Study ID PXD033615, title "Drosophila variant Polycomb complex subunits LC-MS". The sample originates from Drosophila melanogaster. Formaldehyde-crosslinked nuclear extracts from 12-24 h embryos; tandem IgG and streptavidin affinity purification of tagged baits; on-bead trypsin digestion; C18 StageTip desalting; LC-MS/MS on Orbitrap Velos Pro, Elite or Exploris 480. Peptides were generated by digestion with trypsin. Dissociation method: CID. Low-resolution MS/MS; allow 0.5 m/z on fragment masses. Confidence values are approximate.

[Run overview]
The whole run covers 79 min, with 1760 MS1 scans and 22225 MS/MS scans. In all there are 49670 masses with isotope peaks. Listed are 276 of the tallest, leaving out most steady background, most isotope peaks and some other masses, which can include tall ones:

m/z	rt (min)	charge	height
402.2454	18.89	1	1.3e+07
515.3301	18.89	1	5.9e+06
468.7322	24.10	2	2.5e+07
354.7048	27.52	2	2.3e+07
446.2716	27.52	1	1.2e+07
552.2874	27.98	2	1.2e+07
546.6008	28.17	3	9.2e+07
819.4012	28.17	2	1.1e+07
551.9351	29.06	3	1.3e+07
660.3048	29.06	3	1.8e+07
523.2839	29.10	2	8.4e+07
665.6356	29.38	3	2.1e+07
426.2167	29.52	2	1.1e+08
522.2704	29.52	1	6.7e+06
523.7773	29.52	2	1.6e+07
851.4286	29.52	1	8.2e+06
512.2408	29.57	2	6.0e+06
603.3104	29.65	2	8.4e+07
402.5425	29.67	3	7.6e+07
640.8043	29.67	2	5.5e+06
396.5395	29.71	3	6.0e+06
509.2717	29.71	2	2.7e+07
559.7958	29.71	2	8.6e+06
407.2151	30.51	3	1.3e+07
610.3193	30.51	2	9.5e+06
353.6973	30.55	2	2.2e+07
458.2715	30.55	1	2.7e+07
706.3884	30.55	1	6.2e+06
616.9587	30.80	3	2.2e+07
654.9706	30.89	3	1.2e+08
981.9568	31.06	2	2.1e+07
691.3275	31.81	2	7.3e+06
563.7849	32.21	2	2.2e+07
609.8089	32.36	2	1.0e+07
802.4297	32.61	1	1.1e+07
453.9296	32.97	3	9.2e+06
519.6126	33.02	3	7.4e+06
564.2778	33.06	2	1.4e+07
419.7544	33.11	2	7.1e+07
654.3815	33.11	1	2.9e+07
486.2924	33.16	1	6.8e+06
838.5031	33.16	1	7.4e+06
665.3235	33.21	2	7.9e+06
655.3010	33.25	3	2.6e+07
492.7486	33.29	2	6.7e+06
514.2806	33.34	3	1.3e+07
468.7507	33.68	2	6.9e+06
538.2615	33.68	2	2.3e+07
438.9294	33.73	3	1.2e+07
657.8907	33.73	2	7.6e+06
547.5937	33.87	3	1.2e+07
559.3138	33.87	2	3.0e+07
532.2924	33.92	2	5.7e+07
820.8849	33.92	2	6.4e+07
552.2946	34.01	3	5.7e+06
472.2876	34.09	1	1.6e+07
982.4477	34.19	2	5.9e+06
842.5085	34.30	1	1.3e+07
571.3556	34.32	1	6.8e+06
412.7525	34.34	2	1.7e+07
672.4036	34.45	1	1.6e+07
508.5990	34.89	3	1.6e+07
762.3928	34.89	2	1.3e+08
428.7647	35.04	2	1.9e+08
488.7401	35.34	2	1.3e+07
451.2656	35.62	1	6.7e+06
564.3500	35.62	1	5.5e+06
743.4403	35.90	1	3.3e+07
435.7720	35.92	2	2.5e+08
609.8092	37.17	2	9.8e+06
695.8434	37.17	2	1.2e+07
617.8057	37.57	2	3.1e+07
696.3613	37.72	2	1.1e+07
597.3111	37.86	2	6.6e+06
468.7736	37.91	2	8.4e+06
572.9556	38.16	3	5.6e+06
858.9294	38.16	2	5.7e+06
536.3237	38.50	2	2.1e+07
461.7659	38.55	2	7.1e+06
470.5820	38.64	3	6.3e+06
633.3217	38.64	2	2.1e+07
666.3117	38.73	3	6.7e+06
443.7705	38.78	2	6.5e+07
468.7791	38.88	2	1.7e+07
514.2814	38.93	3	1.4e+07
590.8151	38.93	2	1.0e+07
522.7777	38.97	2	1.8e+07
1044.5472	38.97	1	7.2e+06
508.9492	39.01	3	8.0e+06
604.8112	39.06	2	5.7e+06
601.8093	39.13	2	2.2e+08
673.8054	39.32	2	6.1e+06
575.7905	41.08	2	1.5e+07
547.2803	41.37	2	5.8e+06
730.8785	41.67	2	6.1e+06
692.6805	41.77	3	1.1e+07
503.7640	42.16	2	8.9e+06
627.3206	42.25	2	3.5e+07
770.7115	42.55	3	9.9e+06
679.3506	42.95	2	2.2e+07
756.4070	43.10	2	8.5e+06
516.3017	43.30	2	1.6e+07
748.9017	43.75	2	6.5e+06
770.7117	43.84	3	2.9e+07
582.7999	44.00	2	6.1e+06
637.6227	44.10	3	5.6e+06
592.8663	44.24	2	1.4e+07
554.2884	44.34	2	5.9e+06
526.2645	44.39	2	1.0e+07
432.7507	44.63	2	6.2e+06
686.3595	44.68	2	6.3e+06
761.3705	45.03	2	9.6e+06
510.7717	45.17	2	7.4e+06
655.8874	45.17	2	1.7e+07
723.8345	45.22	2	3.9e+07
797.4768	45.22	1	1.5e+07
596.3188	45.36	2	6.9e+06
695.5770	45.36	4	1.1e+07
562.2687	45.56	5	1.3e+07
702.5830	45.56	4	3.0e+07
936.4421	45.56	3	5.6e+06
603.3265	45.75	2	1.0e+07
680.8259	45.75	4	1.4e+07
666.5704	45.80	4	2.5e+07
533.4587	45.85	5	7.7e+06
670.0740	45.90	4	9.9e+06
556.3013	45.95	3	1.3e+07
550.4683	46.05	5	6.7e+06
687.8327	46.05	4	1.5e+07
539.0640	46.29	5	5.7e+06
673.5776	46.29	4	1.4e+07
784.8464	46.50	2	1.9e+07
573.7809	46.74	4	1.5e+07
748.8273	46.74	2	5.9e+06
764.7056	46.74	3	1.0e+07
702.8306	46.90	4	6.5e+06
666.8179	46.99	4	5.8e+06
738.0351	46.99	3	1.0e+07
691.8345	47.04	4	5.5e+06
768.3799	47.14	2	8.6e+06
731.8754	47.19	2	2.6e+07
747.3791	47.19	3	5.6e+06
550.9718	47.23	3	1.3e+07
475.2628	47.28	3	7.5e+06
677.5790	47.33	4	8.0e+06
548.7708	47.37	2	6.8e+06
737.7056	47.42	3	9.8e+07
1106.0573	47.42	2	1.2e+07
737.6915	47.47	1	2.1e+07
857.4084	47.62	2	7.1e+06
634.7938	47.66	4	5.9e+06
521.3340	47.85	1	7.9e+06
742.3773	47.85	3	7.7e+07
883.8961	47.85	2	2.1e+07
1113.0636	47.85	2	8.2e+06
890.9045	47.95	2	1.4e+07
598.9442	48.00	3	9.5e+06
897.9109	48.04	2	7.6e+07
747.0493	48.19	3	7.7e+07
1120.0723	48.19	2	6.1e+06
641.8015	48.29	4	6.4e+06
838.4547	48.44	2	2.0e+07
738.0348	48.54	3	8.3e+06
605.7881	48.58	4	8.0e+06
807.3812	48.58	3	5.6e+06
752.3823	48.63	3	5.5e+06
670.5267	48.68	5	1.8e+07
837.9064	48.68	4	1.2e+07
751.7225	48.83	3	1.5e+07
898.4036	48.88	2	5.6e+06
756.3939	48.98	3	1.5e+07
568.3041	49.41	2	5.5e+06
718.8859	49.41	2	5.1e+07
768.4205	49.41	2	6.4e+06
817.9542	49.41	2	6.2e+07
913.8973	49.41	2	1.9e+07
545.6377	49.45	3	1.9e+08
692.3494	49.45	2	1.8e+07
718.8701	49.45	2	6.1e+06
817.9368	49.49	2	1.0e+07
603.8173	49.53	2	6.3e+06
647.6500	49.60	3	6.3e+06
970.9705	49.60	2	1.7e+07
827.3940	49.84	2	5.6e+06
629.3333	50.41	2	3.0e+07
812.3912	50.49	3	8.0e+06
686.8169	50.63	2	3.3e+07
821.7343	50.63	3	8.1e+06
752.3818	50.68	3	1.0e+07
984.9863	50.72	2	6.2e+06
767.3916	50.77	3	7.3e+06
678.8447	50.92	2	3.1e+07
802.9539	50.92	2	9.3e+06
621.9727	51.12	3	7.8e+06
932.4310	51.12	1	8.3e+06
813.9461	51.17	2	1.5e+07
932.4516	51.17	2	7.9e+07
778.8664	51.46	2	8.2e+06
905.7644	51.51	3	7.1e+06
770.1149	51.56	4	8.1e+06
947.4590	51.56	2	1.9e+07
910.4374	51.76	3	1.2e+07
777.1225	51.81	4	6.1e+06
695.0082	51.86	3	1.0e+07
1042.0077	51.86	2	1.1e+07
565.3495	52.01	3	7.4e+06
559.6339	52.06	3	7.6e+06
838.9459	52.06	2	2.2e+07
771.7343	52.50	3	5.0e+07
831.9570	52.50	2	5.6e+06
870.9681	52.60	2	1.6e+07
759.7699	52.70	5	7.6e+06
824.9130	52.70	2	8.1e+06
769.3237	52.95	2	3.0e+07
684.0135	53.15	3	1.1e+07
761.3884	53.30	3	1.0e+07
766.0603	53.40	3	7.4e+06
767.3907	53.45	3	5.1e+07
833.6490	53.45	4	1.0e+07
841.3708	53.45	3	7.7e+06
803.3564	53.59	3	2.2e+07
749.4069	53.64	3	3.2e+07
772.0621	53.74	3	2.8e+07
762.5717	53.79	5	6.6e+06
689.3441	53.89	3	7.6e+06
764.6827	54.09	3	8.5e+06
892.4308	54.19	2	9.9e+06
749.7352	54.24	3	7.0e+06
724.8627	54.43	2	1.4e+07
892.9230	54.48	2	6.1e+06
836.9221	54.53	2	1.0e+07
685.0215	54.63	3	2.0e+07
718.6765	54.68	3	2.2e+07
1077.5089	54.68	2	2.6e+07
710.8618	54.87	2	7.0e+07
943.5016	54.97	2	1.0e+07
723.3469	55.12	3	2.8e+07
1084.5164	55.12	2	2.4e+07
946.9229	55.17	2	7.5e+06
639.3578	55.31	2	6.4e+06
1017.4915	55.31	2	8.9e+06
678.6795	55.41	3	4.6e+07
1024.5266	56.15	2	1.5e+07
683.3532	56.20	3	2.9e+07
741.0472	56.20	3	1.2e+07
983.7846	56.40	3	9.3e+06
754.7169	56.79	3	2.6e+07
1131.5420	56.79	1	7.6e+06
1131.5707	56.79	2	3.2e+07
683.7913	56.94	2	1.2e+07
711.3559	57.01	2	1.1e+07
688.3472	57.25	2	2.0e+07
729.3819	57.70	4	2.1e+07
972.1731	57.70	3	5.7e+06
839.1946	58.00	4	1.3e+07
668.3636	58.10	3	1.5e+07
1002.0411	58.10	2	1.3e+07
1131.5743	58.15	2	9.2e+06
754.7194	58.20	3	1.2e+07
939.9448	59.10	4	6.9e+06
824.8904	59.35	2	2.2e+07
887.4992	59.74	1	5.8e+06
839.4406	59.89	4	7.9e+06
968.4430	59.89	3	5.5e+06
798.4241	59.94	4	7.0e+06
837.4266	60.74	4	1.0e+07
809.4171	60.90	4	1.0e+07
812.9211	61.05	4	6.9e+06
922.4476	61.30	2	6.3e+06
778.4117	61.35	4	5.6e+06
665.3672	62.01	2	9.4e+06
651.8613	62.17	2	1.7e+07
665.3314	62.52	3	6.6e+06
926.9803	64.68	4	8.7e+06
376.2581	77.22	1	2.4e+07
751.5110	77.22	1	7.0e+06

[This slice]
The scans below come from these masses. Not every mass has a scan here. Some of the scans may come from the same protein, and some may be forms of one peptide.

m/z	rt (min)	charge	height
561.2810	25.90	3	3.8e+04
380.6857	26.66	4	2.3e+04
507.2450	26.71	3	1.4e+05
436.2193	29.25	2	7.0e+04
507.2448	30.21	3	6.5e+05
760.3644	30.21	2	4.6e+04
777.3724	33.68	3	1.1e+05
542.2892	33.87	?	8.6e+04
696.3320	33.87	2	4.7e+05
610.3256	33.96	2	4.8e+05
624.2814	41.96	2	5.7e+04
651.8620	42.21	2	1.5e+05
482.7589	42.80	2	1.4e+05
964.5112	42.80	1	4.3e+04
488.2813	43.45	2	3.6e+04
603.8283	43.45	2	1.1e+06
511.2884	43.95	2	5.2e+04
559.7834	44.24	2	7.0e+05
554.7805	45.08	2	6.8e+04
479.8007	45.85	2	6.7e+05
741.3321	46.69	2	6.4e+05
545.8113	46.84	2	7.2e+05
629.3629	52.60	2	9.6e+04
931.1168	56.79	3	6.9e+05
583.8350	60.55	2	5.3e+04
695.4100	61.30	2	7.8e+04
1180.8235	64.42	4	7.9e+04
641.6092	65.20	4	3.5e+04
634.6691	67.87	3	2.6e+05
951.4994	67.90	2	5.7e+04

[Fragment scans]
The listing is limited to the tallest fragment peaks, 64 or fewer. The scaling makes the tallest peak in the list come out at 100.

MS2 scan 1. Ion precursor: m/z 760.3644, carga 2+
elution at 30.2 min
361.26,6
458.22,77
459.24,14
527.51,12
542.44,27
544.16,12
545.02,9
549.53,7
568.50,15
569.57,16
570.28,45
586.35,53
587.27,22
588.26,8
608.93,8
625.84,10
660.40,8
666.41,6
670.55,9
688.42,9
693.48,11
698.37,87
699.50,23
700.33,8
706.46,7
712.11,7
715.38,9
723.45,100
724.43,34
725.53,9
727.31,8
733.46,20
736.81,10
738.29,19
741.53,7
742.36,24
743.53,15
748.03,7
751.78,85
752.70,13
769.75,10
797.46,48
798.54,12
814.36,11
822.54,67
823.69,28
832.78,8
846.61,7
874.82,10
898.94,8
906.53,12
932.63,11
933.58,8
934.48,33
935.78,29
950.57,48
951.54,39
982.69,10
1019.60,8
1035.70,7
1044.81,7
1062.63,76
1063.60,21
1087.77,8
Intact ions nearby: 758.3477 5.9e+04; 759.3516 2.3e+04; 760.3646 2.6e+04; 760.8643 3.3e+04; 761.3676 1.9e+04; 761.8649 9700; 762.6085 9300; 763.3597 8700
What each peak is: 361.26 y(2) +WR | 458.22 y(3) +P | 586.35 y(4) +Q | 723.45 y(5) +H | 822.54 y(6) +V | 950.57 y(7) +Q | 1087.77 y(8) +H | 625.84 y(9)++ +Y | 570.28 b(5) | 698.37 b(6) +Q | 797.46 b(7) +V | 934.48 b(8) +H | 1062.63 b(9) +Q | 706.46 y(5)-NH3 | 906.53 a(8) | 751.78 precursor-H2O++ | 459.24 y(3) M+1 | 587.27 y(4) M+1 | 699.50 b(6) M+1 | 724.43 y(5) M+1 | 798.54 b(7) M+1 | 823.69 y(6) M+1 | 1063.60 b(9) M+1
Call: [Gln->pyro-Glu]-QTGYHQVHQPWR
ID confidence: 0.99
Source protein: Vitellogenin-2 (Yp2, P02844)

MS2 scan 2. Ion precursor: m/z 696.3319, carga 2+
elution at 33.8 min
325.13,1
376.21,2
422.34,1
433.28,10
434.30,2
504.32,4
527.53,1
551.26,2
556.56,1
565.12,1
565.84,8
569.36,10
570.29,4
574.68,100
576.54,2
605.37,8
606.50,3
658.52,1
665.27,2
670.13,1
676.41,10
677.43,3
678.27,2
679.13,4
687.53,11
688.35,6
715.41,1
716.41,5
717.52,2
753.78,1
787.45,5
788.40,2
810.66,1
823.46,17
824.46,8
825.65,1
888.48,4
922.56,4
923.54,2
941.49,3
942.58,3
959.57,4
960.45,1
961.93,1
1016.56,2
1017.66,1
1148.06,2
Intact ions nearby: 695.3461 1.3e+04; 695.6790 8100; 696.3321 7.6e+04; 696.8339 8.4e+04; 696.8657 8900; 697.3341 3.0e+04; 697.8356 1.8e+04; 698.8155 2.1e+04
What each peak is: 376.21 y(3) +SNR | 433.28 y(4) +G | 504.32 y(5) +A | 605.37 y(6) +T | 676.41 y(7) +A | 823.46 y(8) +F | 922.56 y(9) +V | 574.68 y(11)++ +PQ | 569.36 b(5) | 716.41 b(6) +F | 787.45 b(7) +A | 888.48 b(8) +T | 959.57 b(9) +A | 1016.56 b(10) +G | 551.26 b(5)-H2O | 941.49 b(9)-H2O | 687.53 precursor-H2O++ | 434.30 y(4) M+1 | 570.29 b(5) M+1 | 606.50 y(6) M+1 | 677.43 y(7) M+1 | 717.52 b(6) M+1 | 788.40 b(7) M+1 | 824.46 y(8) M+1 | 923.54 y(9) M+1 | 960.45 b(9) M+1 | 1017.66 b(10) M+1
Call: DEPQVFATAGSNR
ID confidence: 0.99
Source protein: Polycomb protein esc (esc, Q24338)

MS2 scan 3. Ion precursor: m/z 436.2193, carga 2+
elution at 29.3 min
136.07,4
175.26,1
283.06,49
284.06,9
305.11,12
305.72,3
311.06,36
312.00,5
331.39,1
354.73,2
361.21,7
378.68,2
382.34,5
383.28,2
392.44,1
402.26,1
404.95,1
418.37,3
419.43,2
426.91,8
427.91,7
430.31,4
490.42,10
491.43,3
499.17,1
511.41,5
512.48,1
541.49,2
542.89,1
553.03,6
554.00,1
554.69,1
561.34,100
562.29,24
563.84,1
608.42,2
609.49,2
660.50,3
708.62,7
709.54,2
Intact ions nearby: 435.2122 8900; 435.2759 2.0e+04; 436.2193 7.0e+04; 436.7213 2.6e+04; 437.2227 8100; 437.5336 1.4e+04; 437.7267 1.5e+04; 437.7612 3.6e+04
What each peak is: 361.21 y(3) +SVR | 490.42 y(4) +E | 561.34 y(5) +A | 708.62 y(6) +F | 311.06 b(2) +YF | 382.34 b(3) +A | 511.41 b(4) +E | 283.06 a(2) | 383.28 b(3) M+1 | 491.43 y(4) M+1 | 512.48 b(4) M+1 | 562.29 y(5) M+1 | 709.54 y(6) M+1
Call: YFAESVR
ID confidence: 0.98
Source protein: Vitellogenin-2 (Yp2, P02844) (or a close relative)

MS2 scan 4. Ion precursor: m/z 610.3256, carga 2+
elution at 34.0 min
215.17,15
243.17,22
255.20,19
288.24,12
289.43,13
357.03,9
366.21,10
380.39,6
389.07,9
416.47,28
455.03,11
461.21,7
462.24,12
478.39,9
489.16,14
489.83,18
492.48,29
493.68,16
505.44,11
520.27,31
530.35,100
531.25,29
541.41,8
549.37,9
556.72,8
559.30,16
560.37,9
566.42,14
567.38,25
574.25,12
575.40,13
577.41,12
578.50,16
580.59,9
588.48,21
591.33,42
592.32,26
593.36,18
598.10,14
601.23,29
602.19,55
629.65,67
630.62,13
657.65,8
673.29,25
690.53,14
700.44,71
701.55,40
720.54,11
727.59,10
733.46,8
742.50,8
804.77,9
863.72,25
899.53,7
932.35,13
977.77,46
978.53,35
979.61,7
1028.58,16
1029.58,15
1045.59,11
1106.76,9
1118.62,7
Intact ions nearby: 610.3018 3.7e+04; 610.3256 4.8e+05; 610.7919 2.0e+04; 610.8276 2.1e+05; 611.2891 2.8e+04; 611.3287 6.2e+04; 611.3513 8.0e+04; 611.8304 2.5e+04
What each peak is: 288.24 y(2) +LR | 530.35 y(4) +NQ | 629.65 y(5) +V | 700.44 y(6) +A | 977.77 y(8) +NY | 243.17 b(2) +IE | 520.27 b(4) +NY | 591.33 b(5) +A | 690.53 b(6) +V | 932.35 b(8) +NQ | 1045.59 b(9) +L | 574.25 b(5)-NH3 | 673.29 b(6)-NH3 | 1028.58 b(9)-NH3 | 215.17 a(2) | 601.23 precursor-H2O++ | 602.19 precursor-NH3++ | 531.25 y(4) M+1 | 630.62 y(5) M+1 | 701.55 y(6) M+1
Call: IENYAVNQLR
ID confidence: 0.99
Source protein: Female-specific independent of transformer (fit, Q9VD66)

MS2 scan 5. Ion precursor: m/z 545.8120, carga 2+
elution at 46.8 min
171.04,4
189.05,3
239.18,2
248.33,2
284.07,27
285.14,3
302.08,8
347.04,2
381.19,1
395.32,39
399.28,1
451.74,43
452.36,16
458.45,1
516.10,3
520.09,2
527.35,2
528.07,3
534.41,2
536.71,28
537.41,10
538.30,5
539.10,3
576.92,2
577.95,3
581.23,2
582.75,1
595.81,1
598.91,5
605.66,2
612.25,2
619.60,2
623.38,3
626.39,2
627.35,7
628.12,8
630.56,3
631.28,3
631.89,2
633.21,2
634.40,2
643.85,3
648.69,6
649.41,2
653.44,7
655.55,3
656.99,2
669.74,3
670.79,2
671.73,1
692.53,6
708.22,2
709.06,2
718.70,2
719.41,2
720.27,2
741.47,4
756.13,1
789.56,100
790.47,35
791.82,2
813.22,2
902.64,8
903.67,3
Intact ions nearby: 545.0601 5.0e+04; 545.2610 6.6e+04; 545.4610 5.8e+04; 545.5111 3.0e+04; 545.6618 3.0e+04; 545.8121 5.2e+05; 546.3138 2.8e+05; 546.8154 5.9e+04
What each peak is: 248.33 y(2) +TK | 692.53 y(6) | 789.56 y(7) +P | 395.32 y(7)++ | 902.64 y(8) +L | 451.74 y(8)++ | 189.05 b(2) +ST | 284.07 b(3)-H2O | 536.71 precursor-H2O++ | 790.47 y(7) M+1 | 903.67 y(8) M+1
Call: STLPFPTVTK
ID confidence: 0.95
Source protein: Polycomb protein esc (esc, Q24338)

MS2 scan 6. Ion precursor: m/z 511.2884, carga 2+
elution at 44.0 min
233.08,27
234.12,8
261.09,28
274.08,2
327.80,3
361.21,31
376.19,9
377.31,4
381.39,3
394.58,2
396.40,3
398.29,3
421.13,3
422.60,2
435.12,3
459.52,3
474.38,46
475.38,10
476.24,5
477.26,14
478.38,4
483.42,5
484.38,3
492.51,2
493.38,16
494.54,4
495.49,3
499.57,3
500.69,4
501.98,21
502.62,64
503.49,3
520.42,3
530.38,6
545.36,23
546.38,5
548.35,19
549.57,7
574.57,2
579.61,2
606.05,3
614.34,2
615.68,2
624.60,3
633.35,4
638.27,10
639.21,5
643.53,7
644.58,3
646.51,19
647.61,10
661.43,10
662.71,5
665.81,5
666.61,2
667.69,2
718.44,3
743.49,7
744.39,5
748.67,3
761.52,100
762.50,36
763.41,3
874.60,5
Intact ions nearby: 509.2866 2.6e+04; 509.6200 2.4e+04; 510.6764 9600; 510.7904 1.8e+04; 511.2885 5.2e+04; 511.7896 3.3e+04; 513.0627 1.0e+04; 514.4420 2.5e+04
What each peak is: 361.21 y(3) +SVR | 474.38 y(4) +I | 545.36 y(5) +A | 646.51 y(6) +T | 761.52 y(7) +D | 874.60 y(8) +L | 261.09 b(2) +FL | 376.19 b(3) +D | 477.26 b(4) +T | 548.35 b(5) +A | 661.43 b(6) +I | 743.49 y(7)-H2O | 530.38 b(5)-H2O | 233.08 a(2) | 502.62 precursor-H2O++ | 475.38 y(4) M+1 | 478.38 b(4) M+1 | 546.38 y(5) M+1 | 647.61 y(6) M+1 | 762.50 y(7) M+1
Call: FLDTAISVR
ID confidence: 0.99
Source protein: Nipped-B protein (Nipped-B, Q7PLI2)

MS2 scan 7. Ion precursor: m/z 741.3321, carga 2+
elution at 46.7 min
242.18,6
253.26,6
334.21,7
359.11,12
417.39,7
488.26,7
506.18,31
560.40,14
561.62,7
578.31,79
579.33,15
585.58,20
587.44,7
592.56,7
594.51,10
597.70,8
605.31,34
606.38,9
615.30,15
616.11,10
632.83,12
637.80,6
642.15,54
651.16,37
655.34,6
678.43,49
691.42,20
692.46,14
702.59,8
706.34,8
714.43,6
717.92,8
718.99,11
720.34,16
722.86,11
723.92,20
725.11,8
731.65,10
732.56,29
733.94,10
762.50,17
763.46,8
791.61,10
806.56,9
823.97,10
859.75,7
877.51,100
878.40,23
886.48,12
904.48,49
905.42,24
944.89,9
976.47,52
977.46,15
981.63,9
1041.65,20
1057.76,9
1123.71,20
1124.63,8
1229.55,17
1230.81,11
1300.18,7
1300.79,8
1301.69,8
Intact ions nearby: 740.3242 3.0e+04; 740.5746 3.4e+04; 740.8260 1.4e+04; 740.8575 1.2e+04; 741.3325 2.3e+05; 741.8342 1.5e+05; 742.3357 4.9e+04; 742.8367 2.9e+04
What each peak is: 253.26 y(2) +AY | 578.31 y(5) +HTS | 691.42 y(6) +I | 762.50 y(7) +A | 877.51 y(8) +D | 976.47 y(9) +V | 1123.71 y(10) +F | 655.34 y(12)++ +AD | 359.11 b(4) | 506.18 b(5) +F | 605.31 b(6) +V | 720.34 b(7) +D | 791.61 b(8) +A | 904.48 b(9) +I | 1041.65 b(10) +H | 1229.55 b(12) +TS | 1300.79 b(13) +A | 651.16 b(13)++ | 560.40 y(5)-H2O | 488.26 b(5)-H2O | 587.44 b(6)-H2O | 886.48 b(9)-H2O | 732.56 precursor-H2O++ | 579.33 y(5) M+1 | 606.38 b(6) M+1 | 878.40 y(8) M+1 | 905.42 b(9) M+1 | 977.46 y(9) M+1 | 1301.69 b(13) M+1
Call: GDADFVDAIHTSAY
ID confidence: 0.99
Source protein: Vitellogenin-2 (Yp2, P02844)

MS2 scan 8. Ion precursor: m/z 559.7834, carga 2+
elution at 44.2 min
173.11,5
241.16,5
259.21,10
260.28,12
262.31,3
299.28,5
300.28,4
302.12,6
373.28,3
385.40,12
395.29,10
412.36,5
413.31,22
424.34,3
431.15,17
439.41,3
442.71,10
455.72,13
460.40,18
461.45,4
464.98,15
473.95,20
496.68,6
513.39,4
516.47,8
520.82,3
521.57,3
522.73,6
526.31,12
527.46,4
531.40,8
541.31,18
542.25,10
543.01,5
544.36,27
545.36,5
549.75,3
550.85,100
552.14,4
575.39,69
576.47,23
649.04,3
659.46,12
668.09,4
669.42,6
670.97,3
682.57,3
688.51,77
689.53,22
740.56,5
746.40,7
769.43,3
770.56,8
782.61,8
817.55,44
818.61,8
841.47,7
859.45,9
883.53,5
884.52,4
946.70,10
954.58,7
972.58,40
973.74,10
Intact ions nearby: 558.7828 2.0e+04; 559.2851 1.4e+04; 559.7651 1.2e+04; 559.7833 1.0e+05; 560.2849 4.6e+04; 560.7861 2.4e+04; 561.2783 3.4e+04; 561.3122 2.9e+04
What each peak is: 260.28 y(2) +IK | 373.28 y(3) +L | 460.40 y(4) +S | 575.39 y(5) +D | 688.51 y(6) +L | 817.55 y(7) +E | 946.70 y(8) +E | 473.95 y(8)++ | 531.40 y(9)++ +D | 173.11 b(2) +GD | 302.12 b(3) +E | 431.15 b(4) +E | 544.36 b(5) +L | 659.46 b(6) +D | 746.40 b(7) +S | 859.45 b(8) +L | 972.58 b(9) +I | 464.98 y(8)-H2O++ | 413.31 b(4)-H2O | 526.31 b(5)-H2O | 841.47 b(8)-H2O | 954.58 b(9)-H2O | 550.85 precursor-H2O++ | 461.45 y(4) M+1 | 527.46 b(5)-H2O M+1 | 545.36 b(5) M+1 | 576.47 y(5) M+1 | 689.53 y(6) M+1 | 818.61 y(7) M+1 | 973.74 b(9) M+1
Call: GDEELDSLIK
ID confidence: 0.99
Source protein: Histone H2A.v (His2Av, P08985)

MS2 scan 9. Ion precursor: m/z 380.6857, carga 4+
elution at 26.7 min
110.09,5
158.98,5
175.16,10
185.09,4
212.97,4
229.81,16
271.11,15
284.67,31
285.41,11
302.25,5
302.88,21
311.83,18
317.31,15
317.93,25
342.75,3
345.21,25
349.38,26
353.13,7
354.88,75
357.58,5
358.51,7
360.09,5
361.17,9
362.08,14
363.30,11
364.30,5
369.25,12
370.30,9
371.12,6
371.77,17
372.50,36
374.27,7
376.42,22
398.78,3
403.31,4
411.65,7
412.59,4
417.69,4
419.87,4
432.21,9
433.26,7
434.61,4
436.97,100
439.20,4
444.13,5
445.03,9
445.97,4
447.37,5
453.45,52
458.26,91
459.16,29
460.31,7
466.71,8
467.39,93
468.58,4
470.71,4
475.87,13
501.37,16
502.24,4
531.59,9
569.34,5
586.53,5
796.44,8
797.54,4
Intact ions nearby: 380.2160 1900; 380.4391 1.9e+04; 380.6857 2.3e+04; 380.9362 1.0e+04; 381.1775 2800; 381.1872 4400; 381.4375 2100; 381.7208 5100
What each peak is: 175.16 y(1) +R | 361.17 y(2) +W | 458.26 y(3) +P | 229.81 y(3)++ | 475.87 y(7)++ | 436.97 y(10)+++ +GYH | 212.97 b(2) +[Gln->pyro-Glu]-QT | 531.59 b(9)++ | 354.88 b(9)+++ | 185.09 a(2) | 376.42 precursor-H2O++++ | 110.09 immonium H | 158.98 immonium W | 459.16 y(3) M+1
Call: [Gln->pyro-Glu]-QTGYHQVHQPWR
ID confidence: 0.99
Source protein: Vitellogenin-2 (Yp2, P02844)

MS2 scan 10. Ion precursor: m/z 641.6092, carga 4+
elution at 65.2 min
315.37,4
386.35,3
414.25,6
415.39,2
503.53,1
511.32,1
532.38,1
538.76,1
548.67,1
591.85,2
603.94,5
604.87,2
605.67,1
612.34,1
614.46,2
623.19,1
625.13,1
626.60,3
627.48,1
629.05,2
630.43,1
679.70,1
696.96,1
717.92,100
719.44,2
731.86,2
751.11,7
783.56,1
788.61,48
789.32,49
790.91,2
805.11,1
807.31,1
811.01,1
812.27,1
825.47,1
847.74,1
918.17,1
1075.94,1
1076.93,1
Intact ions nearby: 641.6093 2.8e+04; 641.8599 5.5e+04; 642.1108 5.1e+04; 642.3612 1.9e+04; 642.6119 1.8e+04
What each peak is: 603.94 y(14)++ | 788.61 y(24)+++ | 414.25 b(4) | 386.35 a(4) | 415.39 b(4) M+1
Call: TVNVPQEIIHLIGSGPAAHVAGVAGR
ID confidence: 0.75
Competing matches: none of these [0.25]
Source protein: Vitellogenin-2 (Yp2, P02844), if the peptide is right

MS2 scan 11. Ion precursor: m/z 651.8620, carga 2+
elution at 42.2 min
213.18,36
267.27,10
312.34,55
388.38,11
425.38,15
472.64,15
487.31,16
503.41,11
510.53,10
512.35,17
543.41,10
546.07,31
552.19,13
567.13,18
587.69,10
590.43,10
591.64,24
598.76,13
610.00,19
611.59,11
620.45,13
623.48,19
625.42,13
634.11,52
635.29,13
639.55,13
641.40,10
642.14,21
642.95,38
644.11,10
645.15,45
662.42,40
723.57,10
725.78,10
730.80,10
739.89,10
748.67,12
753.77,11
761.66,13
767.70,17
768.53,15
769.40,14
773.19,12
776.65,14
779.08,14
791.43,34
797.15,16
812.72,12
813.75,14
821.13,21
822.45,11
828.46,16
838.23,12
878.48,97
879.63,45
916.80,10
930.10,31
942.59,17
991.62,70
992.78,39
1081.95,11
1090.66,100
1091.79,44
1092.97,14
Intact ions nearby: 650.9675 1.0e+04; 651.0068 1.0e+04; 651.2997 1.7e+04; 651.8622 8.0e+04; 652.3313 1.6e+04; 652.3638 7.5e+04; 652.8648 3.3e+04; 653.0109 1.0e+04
What each peak is: 662.42 y(6) | 791.43 y(7) +E | 878.48 y(8) +S | 991.62 y(9) +I | 1090.66 y(10) +V | 546.07 y(10)++ | 213.18 b(2) +VI | 312.34 b(3) +V | 425.38 b(4) +I | 512.35 b(5) +S | 641.40 b(6) +E | 942.59 b(9) +GDE | 623.48 b(6)-H2O | 642.95 precursor-H2O++ | 879.63 y(8) M+1 | 992.78 y(9) M+1 | 1091.79 y(10) M+1
Call: VIVISEGDELTK
ID confidence: 0.99
Source protein: Replication factor C subunit 3 (RfC38, Q7KLW6)

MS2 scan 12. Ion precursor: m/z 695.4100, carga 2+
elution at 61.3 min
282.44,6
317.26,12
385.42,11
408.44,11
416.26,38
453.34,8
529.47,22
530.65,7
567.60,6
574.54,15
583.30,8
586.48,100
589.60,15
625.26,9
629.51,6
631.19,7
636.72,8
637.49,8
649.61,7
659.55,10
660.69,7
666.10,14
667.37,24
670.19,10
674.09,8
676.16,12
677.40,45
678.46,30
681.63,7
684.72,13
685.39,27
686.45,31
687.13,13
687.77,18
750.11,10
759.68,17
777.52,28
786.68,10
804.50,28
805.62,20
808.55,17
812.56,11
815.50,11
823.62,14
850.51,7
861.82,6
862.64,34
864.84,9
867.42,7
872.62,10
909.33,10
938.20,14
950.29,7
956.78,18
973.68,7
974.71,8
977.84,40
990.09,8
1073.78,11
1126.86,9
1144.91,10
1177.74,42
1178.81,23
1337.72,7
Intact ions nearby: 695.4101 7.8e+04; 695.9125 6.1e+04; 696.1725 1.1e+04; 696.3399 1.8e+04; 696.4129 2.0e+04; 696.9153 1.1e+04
What each peak is: 317.26 y(3) +AAR | 416.26 y(4) +V | 529.47 y(5) +I | 586.48 y(6) +G | 862.64 y(8) +YL | 977.84 y(9) +D | 1177.74 y(11) +SL | 589.60 y(11)++ | 804.50 b(7) | 974.71 b(9) +GI | 1073.78 b(10) +V | 681.63 y(7)-H2O | 282.44 b(3)-H2O | 385.42 a(4) | 686.45 precursor-H2O++ | 530.65 y(5) M+1 | 1178.81 y(11) M+1
Call: LVSLDYLGIVAAR
ID confidence: 0.99
Source protein: Nipped-B protein (Nipped-B, Q7PLI2)

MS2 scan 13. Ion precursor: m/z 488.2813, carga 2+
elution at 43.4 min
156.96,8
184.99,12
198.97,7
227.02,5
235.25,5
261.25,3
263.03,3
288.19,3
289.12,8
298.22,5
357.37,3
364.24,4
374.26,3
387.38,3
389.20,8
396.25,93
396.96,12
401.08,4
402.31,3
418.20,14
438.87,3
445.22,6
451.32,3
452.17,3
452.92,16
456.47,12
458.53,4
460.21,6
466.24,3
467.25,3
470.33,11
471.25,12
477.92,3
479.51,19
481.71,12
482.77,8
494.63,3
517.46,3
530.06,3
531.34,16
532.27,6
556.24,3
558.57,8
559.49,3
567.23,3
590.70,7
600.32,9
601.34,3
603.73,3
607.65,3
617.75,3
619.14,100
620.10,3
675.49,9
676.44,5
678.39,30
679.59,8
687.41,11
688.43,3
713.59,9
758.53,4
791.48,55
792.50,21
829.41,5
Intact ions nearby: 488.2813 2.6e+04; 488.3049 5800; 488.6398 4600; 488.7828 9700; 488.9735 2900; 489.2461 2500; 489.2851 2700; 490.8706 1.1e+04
What each peak is: 289.12 y(3) +AAK | 418.20 y(4) +E | 531.34 y(5) +L | 678.39 y(6) +M[Oxidation] | 791.48 y(7) +L | 396.25 y(7)++ | 452.92 y(8)++ +L | 298.22 b(3) +ALL | 445.22 b(4) +M[Oxidation] | 687.41 b(6) +LE | 758.53 b(7) +A | 829.41 b(8) +A | 479.51 precursor-H2O++ | 532.27 y(5) M+1 | 679.59 y(6) M+1 | 688.43 b(6) M+1 | 792.50 y(7) M+1
Call: ALLM[Oxidation]LEAAK
ID confidence: 0.99
Source protein: Replication factor C subunit 3 (RfC38, Q7KLW6)

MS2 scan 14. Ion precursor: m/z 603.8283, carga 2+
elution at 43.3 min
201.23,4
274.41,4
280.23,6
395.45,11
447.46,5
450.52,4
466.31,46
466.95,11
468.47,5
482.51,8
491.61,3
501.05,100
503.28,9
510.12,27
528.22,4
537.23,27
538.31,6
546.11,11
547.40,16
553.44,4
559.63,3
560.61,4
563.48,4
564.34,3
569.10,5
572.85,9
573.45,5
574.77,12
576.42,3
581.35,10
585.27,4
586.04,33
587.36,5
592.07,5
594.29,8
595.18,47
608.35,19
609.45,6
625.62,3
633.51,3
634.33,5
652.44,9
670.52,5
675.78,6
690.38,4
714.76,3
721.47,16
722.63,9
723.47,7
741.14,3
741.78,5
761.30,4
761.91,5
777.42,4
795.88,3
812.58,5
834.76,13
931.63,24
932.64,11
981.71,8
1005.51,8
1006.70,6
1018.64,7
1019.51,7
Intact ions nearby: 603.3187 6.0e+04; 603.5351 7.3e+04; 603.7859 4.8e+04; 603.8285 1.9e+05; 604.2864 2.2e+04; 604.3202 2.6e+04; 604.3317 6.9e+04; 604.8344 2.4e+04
What each peak is: 395.45 y(3) +GYR | 466.31 y(4) +A | 537.23 y(5) +A | 608.35 y(6) +A | 721.47 y(7) +L | 931.63 y(9) +PL | 1018.64 y(10) +S | 510.12 y(10)++ | 553.44 y(11)++ +S | 670.52 b(7) | 812.58 b(9) +AA | 501.05 y(10)-H2O++ | 581.35 b(6)-H2O | 652.44 b(7)-H2O | 595.18 precursor-H2O++ | 538.31 y(5) M+1 | 609.45 y(6) M+1 | 722.63 y(7) M+1 | 932.64 y(9) M+1
Call: TSSPLLAAAGYR
ID confidence: 0.99
Source protein: Polycomb protein esc (esc, Q24338)

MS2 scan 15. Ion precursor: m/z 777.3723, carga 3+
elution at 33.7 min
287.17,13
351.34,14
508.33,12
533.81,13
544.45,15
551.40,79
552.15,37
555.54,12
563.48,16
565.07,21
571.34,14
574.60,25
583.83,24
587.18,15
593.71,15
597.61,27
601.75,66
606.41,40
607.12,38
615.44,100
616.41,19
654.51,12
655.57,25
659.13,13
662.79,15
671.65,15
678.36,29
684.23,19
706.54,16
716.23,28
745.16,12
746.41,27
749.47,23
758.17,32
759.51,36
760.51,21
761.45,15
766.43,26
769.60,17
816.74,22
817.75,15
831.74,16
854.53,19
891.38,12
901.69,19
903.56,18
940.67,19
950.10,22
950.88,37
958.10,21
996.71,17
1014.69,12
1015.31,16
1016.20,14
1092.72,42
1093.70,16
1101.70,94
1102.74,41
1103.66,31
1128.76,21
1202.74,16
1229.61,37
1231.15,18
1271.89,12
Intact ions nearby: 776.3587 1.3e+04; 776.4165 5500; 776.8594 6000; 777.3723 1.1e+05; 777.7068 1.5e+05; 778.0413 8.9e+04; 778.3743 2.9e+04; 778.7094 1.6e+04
What each peak is: 759.51 y(8) | 816.74 y(9) +G | 903.56 y(10) +S | 1101.70 y(12) +PT | 551.40 y(12)++ | 1202.74 y(13) +T | 601.75 y(13)++ | 901.69 b(10) | 508.33 b(12)++ +GG | 1128.76 b(13) +L | 565.07 b(13)++ | 1229.61 b(14) +T | 615.44 b(14)++ | 758.17 b(17)++ +PTS | 950.88 b(21)++ | 1014.69 b(23)++ +AG | 1092.72 b(25)++ +GV | 606.41 b(14)-H2O++ | 760.51 y(8) M+1 | 817.75 y(9) M+1 | 1102.74 y(12) M+1
Call: DHFSSAGAGAGGLTPTSGAQEAGGVK
ID confidence: 0.99
Source protein: Protein wings apart-like (wapl, Q9W517)

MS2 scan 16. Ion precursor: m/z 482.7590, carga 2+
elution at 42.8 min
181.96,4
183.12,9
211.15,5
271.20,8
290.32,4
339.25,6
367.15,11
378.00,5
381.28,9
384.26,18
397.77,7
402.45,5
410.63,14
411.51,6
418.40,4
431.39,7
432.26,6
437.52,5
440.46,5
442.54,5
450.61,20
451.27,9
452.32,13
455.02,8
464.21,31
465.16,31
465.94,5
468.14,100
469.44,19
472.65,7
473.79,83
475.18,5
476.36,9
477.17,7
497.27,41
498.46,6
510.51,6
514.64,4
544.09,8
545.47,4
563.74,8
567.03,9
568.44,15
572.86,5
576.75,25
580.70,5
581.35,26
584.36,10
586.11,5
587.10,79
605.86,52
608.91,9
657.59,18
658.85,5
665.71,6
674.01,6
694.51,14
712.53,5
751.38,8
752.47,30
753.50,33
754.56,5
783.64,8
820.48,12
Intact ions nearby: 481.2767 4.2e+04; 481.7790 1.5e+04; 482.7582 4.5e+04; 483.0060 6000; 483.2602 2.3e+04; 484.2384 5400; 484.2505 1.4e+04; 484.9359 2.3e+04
What each peak is: 381.28 y(3) +QAY | 468.14 y(4) +S | 581.35 y(5) +L | 271.20 b(3) +GNV | 384.26 b(4) +I | 497.27 b(5) +L | 584.36 b(6) +S | 712.53 b(7) +Q | 451.27 y(4)-NH3 | 367.15 b(4)-NH3 | 694.51 y(6) or b(7)-H2O | 473.79 precursor-H2O++ | 498.46 b(5) M+1
Call: GNVILSQAY
ID confidence: 0.99
Source protein: Histone H2A.v (His2Av, P08985)

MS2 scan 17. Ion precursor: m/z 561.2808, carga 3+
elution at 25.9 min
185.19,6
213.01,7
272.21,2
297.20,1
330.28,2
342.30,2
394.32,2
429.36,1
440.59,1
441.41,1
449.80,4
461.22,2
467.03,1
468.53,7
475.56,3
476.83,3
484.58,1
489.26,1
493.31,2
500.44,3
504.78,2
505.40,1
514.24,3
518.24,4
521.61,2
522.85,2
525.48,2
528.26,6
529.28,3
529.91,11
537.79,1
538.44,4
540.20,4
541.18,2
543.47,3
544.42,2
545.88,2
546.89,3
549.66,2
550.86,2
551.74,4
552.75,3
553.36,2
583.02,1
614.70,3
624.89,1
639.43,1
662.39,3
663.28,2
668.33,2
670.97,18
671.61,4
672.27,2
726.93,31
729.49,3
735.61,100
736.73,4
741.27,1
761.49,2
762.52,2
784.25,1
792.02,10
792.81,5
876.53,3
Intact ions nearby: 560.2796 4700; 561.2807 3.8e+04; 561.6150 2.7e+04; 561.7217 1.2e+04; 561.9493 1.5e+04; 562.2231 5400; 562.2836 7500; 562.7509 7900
What each peak is: 761.49 y(6) | 449.80 y(7)++ +H | 670.97 y(11)++ | 735.61 y(12)++ +E | 792.02 y(13)++ +L | 185.19 a(2)
Call: VLENVTQHNETNQR
ID confidence: 0.90
Source protein: Protein wings apart-like (wapl, Q9W517)

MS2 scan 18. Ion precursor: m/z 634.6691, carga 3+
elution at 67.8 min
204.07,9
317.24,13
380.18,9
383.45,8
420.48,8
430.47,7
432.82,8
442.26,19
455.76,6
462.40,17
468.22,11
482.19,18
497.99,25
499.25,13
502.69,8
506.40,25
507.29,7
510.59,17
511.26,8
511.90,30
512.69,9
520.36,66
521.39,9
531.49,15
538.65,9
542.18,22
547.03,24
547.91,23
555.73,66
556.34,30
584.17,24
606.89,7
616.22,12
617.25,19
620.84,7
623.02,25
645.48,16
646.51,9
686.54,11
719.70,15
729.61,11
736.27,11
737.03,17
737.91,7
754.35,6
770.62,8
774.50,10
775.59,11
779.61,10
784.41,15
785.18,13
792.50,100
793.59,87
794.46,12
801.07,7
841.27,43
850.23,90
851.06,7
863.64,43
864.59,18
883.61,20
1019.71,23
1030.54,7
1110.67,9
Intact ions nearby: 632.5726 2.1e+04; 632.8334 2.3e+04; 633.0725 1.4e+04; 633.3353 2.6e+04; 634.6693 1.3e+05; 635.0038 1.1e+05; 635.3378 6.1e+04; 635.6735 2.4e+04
What each peak is: 204.07 y(2) +GK | 317.24 y(3) +L | 430.47 y(4) +L | 531.49 y(5) +T | 645.48 y(6) +N | 792.50 y(7) +F | 863.64 y(8) +A | 482.19 y(9)++ +V | 1019.71 y(10) +G | 510.59 y(10)++ | 584.17 y(11)++ +F | 736.27 b(7) | 883.61 b(8) +F | 442.26 b(8)++ | 520.36 b(10)++ +GV | 1110.67 b(11) +A | 555.73 b(11)++ | 686.54 b(13)++ +FN | 737.03 b(14)++ +T | 850.23 b(16)++ +LL | 774.50 y(7)-H2O | 775.59 y(7)-NH3 | 547.03 b(11)-H2O++ | 841.27 b(16)-H2O++ | 864.59 y(8) M+1
Call: ENHGANIFGVAFNTLLGK
ID confidence: 0.99
Source protein: Polycomb protein esc (esc, Q24338)

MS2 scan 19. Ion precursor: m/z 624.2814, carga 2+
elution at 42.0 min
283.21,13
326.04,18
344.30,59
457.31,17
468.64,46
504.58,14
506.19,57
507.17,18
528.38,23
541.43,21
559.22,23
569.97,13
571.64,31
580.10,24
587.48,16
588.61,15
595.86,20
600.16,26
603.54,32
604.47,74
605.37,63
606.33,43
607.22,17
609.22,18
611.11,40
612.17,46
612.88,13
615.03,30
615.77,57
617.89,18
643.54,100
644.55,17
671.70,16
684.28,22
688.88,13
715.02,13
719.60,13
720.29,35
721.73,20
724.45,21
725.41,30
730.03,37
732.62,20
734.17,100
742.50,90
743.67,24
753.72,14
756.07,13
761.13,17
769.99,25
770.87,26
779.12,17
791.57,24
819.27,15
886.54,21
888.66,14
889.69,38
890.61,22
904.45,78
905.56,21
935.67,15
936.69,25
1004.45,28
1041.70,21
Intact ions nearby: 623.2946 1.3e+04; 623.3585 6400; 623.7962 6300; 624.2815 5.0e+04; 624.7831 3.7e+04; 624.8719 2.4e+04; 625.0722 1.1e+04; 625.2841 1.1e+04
Against scan 7, the neutral mass is about 234.10 Da lighter. The peaks in common include scan 7's b(5), b(7), b(8), b(9) and b(10). Moved by the same mass: that scan's y(5) to 344.30 (y(3) here), y(6) to 457.31 (y(4) here), y(7) to 528.38 (y(5) here), y(8) to 643.54 (y(6) here), y(9) to 742.50 (y(7) here).
What each peak is: 344.30 y(3) +HTS | 457.31 y(4) +I | 528.38 y(5) +A | 643.54 y(6) +D | 742.50 y(7) +V | 889.69 y(8) +F | 1004.45 y(9) +D | 595.86 y(11)++ +DA | 506.19 b(5) | 720.29 b(7) +VD | 791.57 b(8) +A | 904.45 b(9) +I | 1041.70 b(10) +H | 724.45 y(7)-H2O | 886.54 b(9)-H2O | 615.77 precursor-H2O++ | 507.17 b(5) M+1 | 644.55 y(6) M+1 | 743.67 y(7) M+1 | 890.61 y(8) M+1 | 905.56 b(9) M+1
Call: GDADFVDAIHTS
ID confidence: 0.99
Source protein: Vitellogenin-2 (Yp2, P02844) (or a close relative)

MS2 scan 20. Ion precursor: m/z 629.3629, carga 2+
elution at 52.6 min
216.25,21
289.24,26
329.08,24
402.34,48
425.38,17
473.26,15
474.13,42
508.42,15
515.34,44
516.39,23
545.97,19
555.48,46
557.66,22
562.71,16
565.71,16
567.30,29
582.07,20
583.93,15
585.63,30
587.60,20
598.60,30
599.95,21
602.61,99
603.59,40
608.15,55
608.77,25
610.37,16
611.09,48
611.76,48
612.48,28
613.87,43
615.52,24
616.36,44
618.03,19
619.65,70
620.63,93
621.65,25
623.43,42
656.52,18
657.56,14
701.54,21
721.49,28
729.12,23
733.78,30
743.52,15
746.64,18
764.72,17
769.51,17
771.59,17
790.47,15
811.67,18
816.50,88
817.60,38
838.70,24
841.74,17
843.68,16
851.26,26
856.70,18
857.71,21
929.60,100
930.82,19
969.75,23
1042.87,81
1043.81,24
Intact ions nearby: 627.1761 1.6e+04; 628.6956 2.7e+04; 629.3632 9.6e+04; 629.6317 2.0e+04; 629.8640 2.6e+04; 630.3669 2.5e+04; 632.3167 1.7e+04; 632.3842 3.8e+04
What each peak is: 289.24 y(2) +NR | 402.34 y(3) +L | 515.34 y(4) +I | 602.61 y(5) +S | 701.54 y(6) +V | 816.50 y(7) +D | 929.60 y(8) +L | 1042.87 y(9) +I | 216.25 b(2) +SQ | 656.52 b(6) | 743.52 b(7) +S | 969.75 b(9) +IL | 425.38 b(4)-NH3 | 620.63 precursor-H2O++ | 603.59 y(5) M+1 | 817.60 y(7) M+1 | 1043.81 y(9) M+1
Call: SQILDVSILNR
ID confidence: 0.99
Source protein: Nipped-B protein (Nipped-B, Q7PLI2)

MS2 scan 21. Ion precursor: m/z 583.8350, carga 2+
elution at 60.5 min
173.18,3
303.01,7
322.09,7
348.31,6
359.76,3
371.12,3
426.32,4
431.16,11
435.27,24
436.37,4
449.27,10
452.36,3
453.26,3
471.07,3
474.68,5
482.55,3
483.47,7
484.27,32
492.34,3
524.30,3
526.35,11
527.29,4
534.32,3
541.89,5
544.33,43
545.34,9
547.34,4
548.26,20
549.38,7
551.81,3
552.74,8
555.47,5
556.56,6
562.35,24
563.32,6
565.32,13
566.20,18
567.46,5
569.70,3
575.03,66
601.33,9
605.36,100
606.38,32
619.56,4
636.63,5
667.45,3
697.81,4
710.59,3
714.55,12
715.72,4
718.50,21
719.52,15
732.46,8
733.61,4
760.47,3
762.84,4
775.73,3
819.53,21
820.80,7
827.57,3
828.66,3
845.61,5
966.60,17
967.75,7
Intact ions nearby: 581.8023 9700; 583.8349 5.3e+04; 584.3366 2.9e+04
What each peak is: 435.27 y(3) +LM[Oxidation]R | 548.26 y(4) +I | 605.36 y(5) +G | 718.50 y(6) +I | 359.76 y(6)++ | 819.53 y(7) +T | 966.60 y(8) +F | 484.27 y(8)++ | 348.31 b(3) +SLF | 449.27 b(4) +T | 562.35 b(5) +I | 732.46 b(7) +GI | 845.61 b(8) +L | 431.16 b(4)-H2O | 544.33 b(5)-H2O | 601.33 b(6)-H2O | 714.55 b(7)-H2O | 827.57 b(8)-H2O | 173.18 a(2) | 534.32 a(5) | 575.03 precursor-H2O++ | 436.37 y(3) M+1 | 545.34 b(5)-H2O M+1 | 549.38 y(4) M+1 | 563.32 b(5) M+1 | 606.38 y(5) M+1 | 715.72 b(7)-H2O M+1 | 733.61 b(7) M+1 | 967.75 y(8) M+1
Call: SLFTIGILM[Oxidation]R
ID confidence: 0.99
Source protein: Nipped-B protein (Nipped-B, Q7PLI2)

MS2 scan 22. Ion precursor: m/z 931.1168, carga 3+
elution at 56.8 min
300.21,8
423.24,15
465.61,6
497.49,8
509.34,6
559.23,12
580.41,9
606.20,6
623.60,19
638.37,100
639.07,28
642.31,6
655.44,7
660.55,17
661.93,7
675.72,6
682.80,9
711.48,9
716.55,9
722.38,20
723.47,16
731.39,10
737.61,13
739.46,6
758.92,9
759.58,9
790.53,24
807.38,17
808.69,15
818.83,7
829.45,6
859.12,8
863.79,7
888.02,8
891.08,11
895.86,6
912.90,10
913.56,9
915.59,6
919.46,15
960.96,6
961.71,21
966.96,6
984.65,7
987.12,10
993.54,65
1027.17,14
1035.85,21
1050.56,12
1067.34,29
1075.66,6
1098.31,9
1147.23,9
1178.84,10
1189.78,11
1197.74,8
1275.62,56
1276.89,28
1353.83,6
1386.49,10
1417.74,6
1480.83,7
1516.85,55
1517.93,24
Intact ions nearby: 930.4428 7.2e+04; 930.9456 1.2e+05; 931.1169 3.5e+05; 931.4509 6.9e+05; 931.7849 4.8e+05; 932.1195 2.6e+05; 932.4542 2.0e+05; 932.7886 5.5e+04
What each peak is: 423.24 y(3) +TM[Oxidation]R | 722.38 y(6) +VEA | 1050.56 y(9) +DNV | 1275.62 y(12) +PGA | 638.37 y(12)++ | 716.55 y(14)++ +GV | 859.12 y(17)++ +PST | 1197.74 y(23)++ | 1075.66 b(10) | 1417.74 b(14) | 1516.85 b(15) +V | 758.92 b(15)++ | 1035.85 b(21)++ | 642.31 b(6)-H2O | 807.38 b(7) or b(16)++ | 1517.93 b(15) M+1
Call: LANVDFFPNGPSTGVPGADNVVEATM[Oxidation]R
ID confidence: 0.90
Source protein: Vitellogenin-2 (Yp2, P02844)

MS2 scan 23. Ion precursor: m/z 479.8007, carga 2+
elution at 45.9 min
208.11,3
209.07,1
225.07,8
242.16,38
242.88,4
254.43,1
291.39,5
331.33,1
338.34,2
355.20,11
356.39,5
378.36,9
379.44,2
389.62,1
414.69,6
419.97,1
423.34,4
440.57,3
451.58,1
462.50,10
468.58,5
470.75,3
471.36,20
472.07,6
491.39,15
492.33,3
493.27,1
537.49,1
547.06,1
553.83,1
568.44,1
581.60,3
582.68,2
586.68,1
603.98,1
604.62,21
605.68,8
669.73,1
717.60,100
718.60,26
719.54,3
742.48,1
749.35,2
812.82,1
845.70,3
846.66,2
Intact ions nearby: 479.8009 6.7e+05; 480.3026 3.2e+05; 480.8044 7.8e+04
What each peak is: 291.39 y(3) +GSK | 378.36 y(4) +S | 491.39 y(5) +L | 604.62 y(6) +L | 717.60 y(7) +L | 845.70 y(8) +Q | 423.34 y(8)++ | 242.16 b(2) +LQ | 355.20 b(3) +L | 468.58 b(4) +L | 581.60 b(5) +L | 338.34 b(3)-NH3 | 440.57 a(4) | 379.44 y(4) M+1 | 492.33 y(5) M+1 | 605.68 y(6) M+1 | 718.60 y(7) M+1
Call: LQLLLSGSK
ID confidence: 0.99
Source protein: Polycomb protein esc (esc, Q24338)

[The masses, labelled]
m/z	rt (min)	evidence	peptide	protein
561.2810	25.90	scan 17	VLENVTQHNETNQR	wapl
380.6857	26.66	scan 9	[Gln->pyro-Glu]-QTGYHQVHQPWR	Yp2
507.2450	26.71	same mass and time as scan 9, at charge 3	[Gln->pyro-Glu]-QTGYHQVHQPWR	Yp2
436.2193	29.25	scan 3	YFAESVR	Yp2 (or a close relative)
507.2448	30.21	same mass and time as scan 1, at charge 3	[Gln->pyro-Glu]-QTGYHQVHQPWR	Yp2
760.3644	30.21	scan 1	[Gln->pyro-Glu]-QTGYHQVHQPWR	Yp2
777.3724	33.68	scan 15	DHFSSAGAGAGGLTPTSGAQEAGGVK	wapl
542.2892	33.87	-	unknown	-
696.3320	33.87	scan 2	DEPQVFATAGSNR	esc
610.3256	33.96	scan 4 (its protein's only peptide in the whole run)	IENYAVNQLR	fit (rests on one peptide)
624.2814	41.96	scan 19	GDADFVDAIHTS	Yp2 (or a close relative)
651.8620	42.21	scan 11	VIVISEGDELTK	RfC38
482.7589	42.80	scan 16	GNVILSQAY	His2Av
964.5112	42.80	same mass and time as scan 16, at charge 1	GNVILSQAY	His2Av
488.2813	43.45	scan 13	ALLM[Oxidation]LEAAK	RfC38
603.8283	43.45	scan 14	TSSPLLAAAGYR	esc
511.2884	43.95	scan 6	FLDTAISVR	Nipped-B
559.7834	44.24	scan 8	GDEELDSLIK	His2Av
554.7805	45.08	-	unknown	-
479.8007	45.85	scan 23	LQLLLSGSK	esc
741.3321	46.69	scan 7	GDADFVDAIHTSAY	Yp2
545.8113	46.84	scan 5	STLPFPTVTK	esc
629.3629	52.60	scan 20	SQILDVSILNR	Nipped-B
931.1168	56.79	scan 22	LANVDFFPNGPSTGVPGADNVVEATM[Oxidation]R	Yp2
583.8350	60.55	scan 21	SLFTIGILM[Oxidation]R	Nipped-B
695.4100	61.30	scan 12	LVSLDYLGIVAAR	Nipped-B
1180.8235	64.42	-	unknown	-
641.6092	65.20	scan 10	TVNVPQEIIHLIGSGPAAHVAGVAGR (uncertain)	Yp2, if the peptide is right
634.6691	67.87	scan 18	ENHGANIFGVAFNTLLGK	esc
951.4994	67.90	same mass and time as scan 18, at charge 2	ENHGANIFGVAFNTLLGK	esc

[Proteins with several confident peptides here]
- Scans 1, 3, 7, 9, 19 and 22: 5 peptides of Vitellogenin-2 (Yp2, P02844). These scans cover residues 302-315, 323-349, 353-359 and 420-431 of its 442 residues. 2 of the peptides could also come from a close relative. Scan 10 may belong here too.
- Scans 2, 5, 14, 18 and 23: 5 peptides of Polycomb protein esc (esc, Q24338). These scans cover residues 70-100, 138-149, 183-191 and 265-274 of its 425 residues.
- Scans 6, 12, 20 and 21: 4 peptides of Nipped-B protein (Nipped-B, Q7PLI2). These scans cover residues 313-323, 906-918, 1177-1185 and 1506-1515 of its 2077 residues.
- Scans 8 and 16: 2 peptides of Histone H2A.v (His2Av, P08985). These scans cover residues 93-102 and 133-141 of its 141 residues.
- Scans 11 and 13: 2 peptides of Replication factor C subunit 3 (RfC38, Q7KLW6). These scans cover residues 170-181 and 265-273 of its 395 residues.
- Scans 15 and 17: 2 peptides of Protein wings apart-like (wapl, Q9W517). These scans cover residues 128-153 and 1381-1394 of its 1741 residues.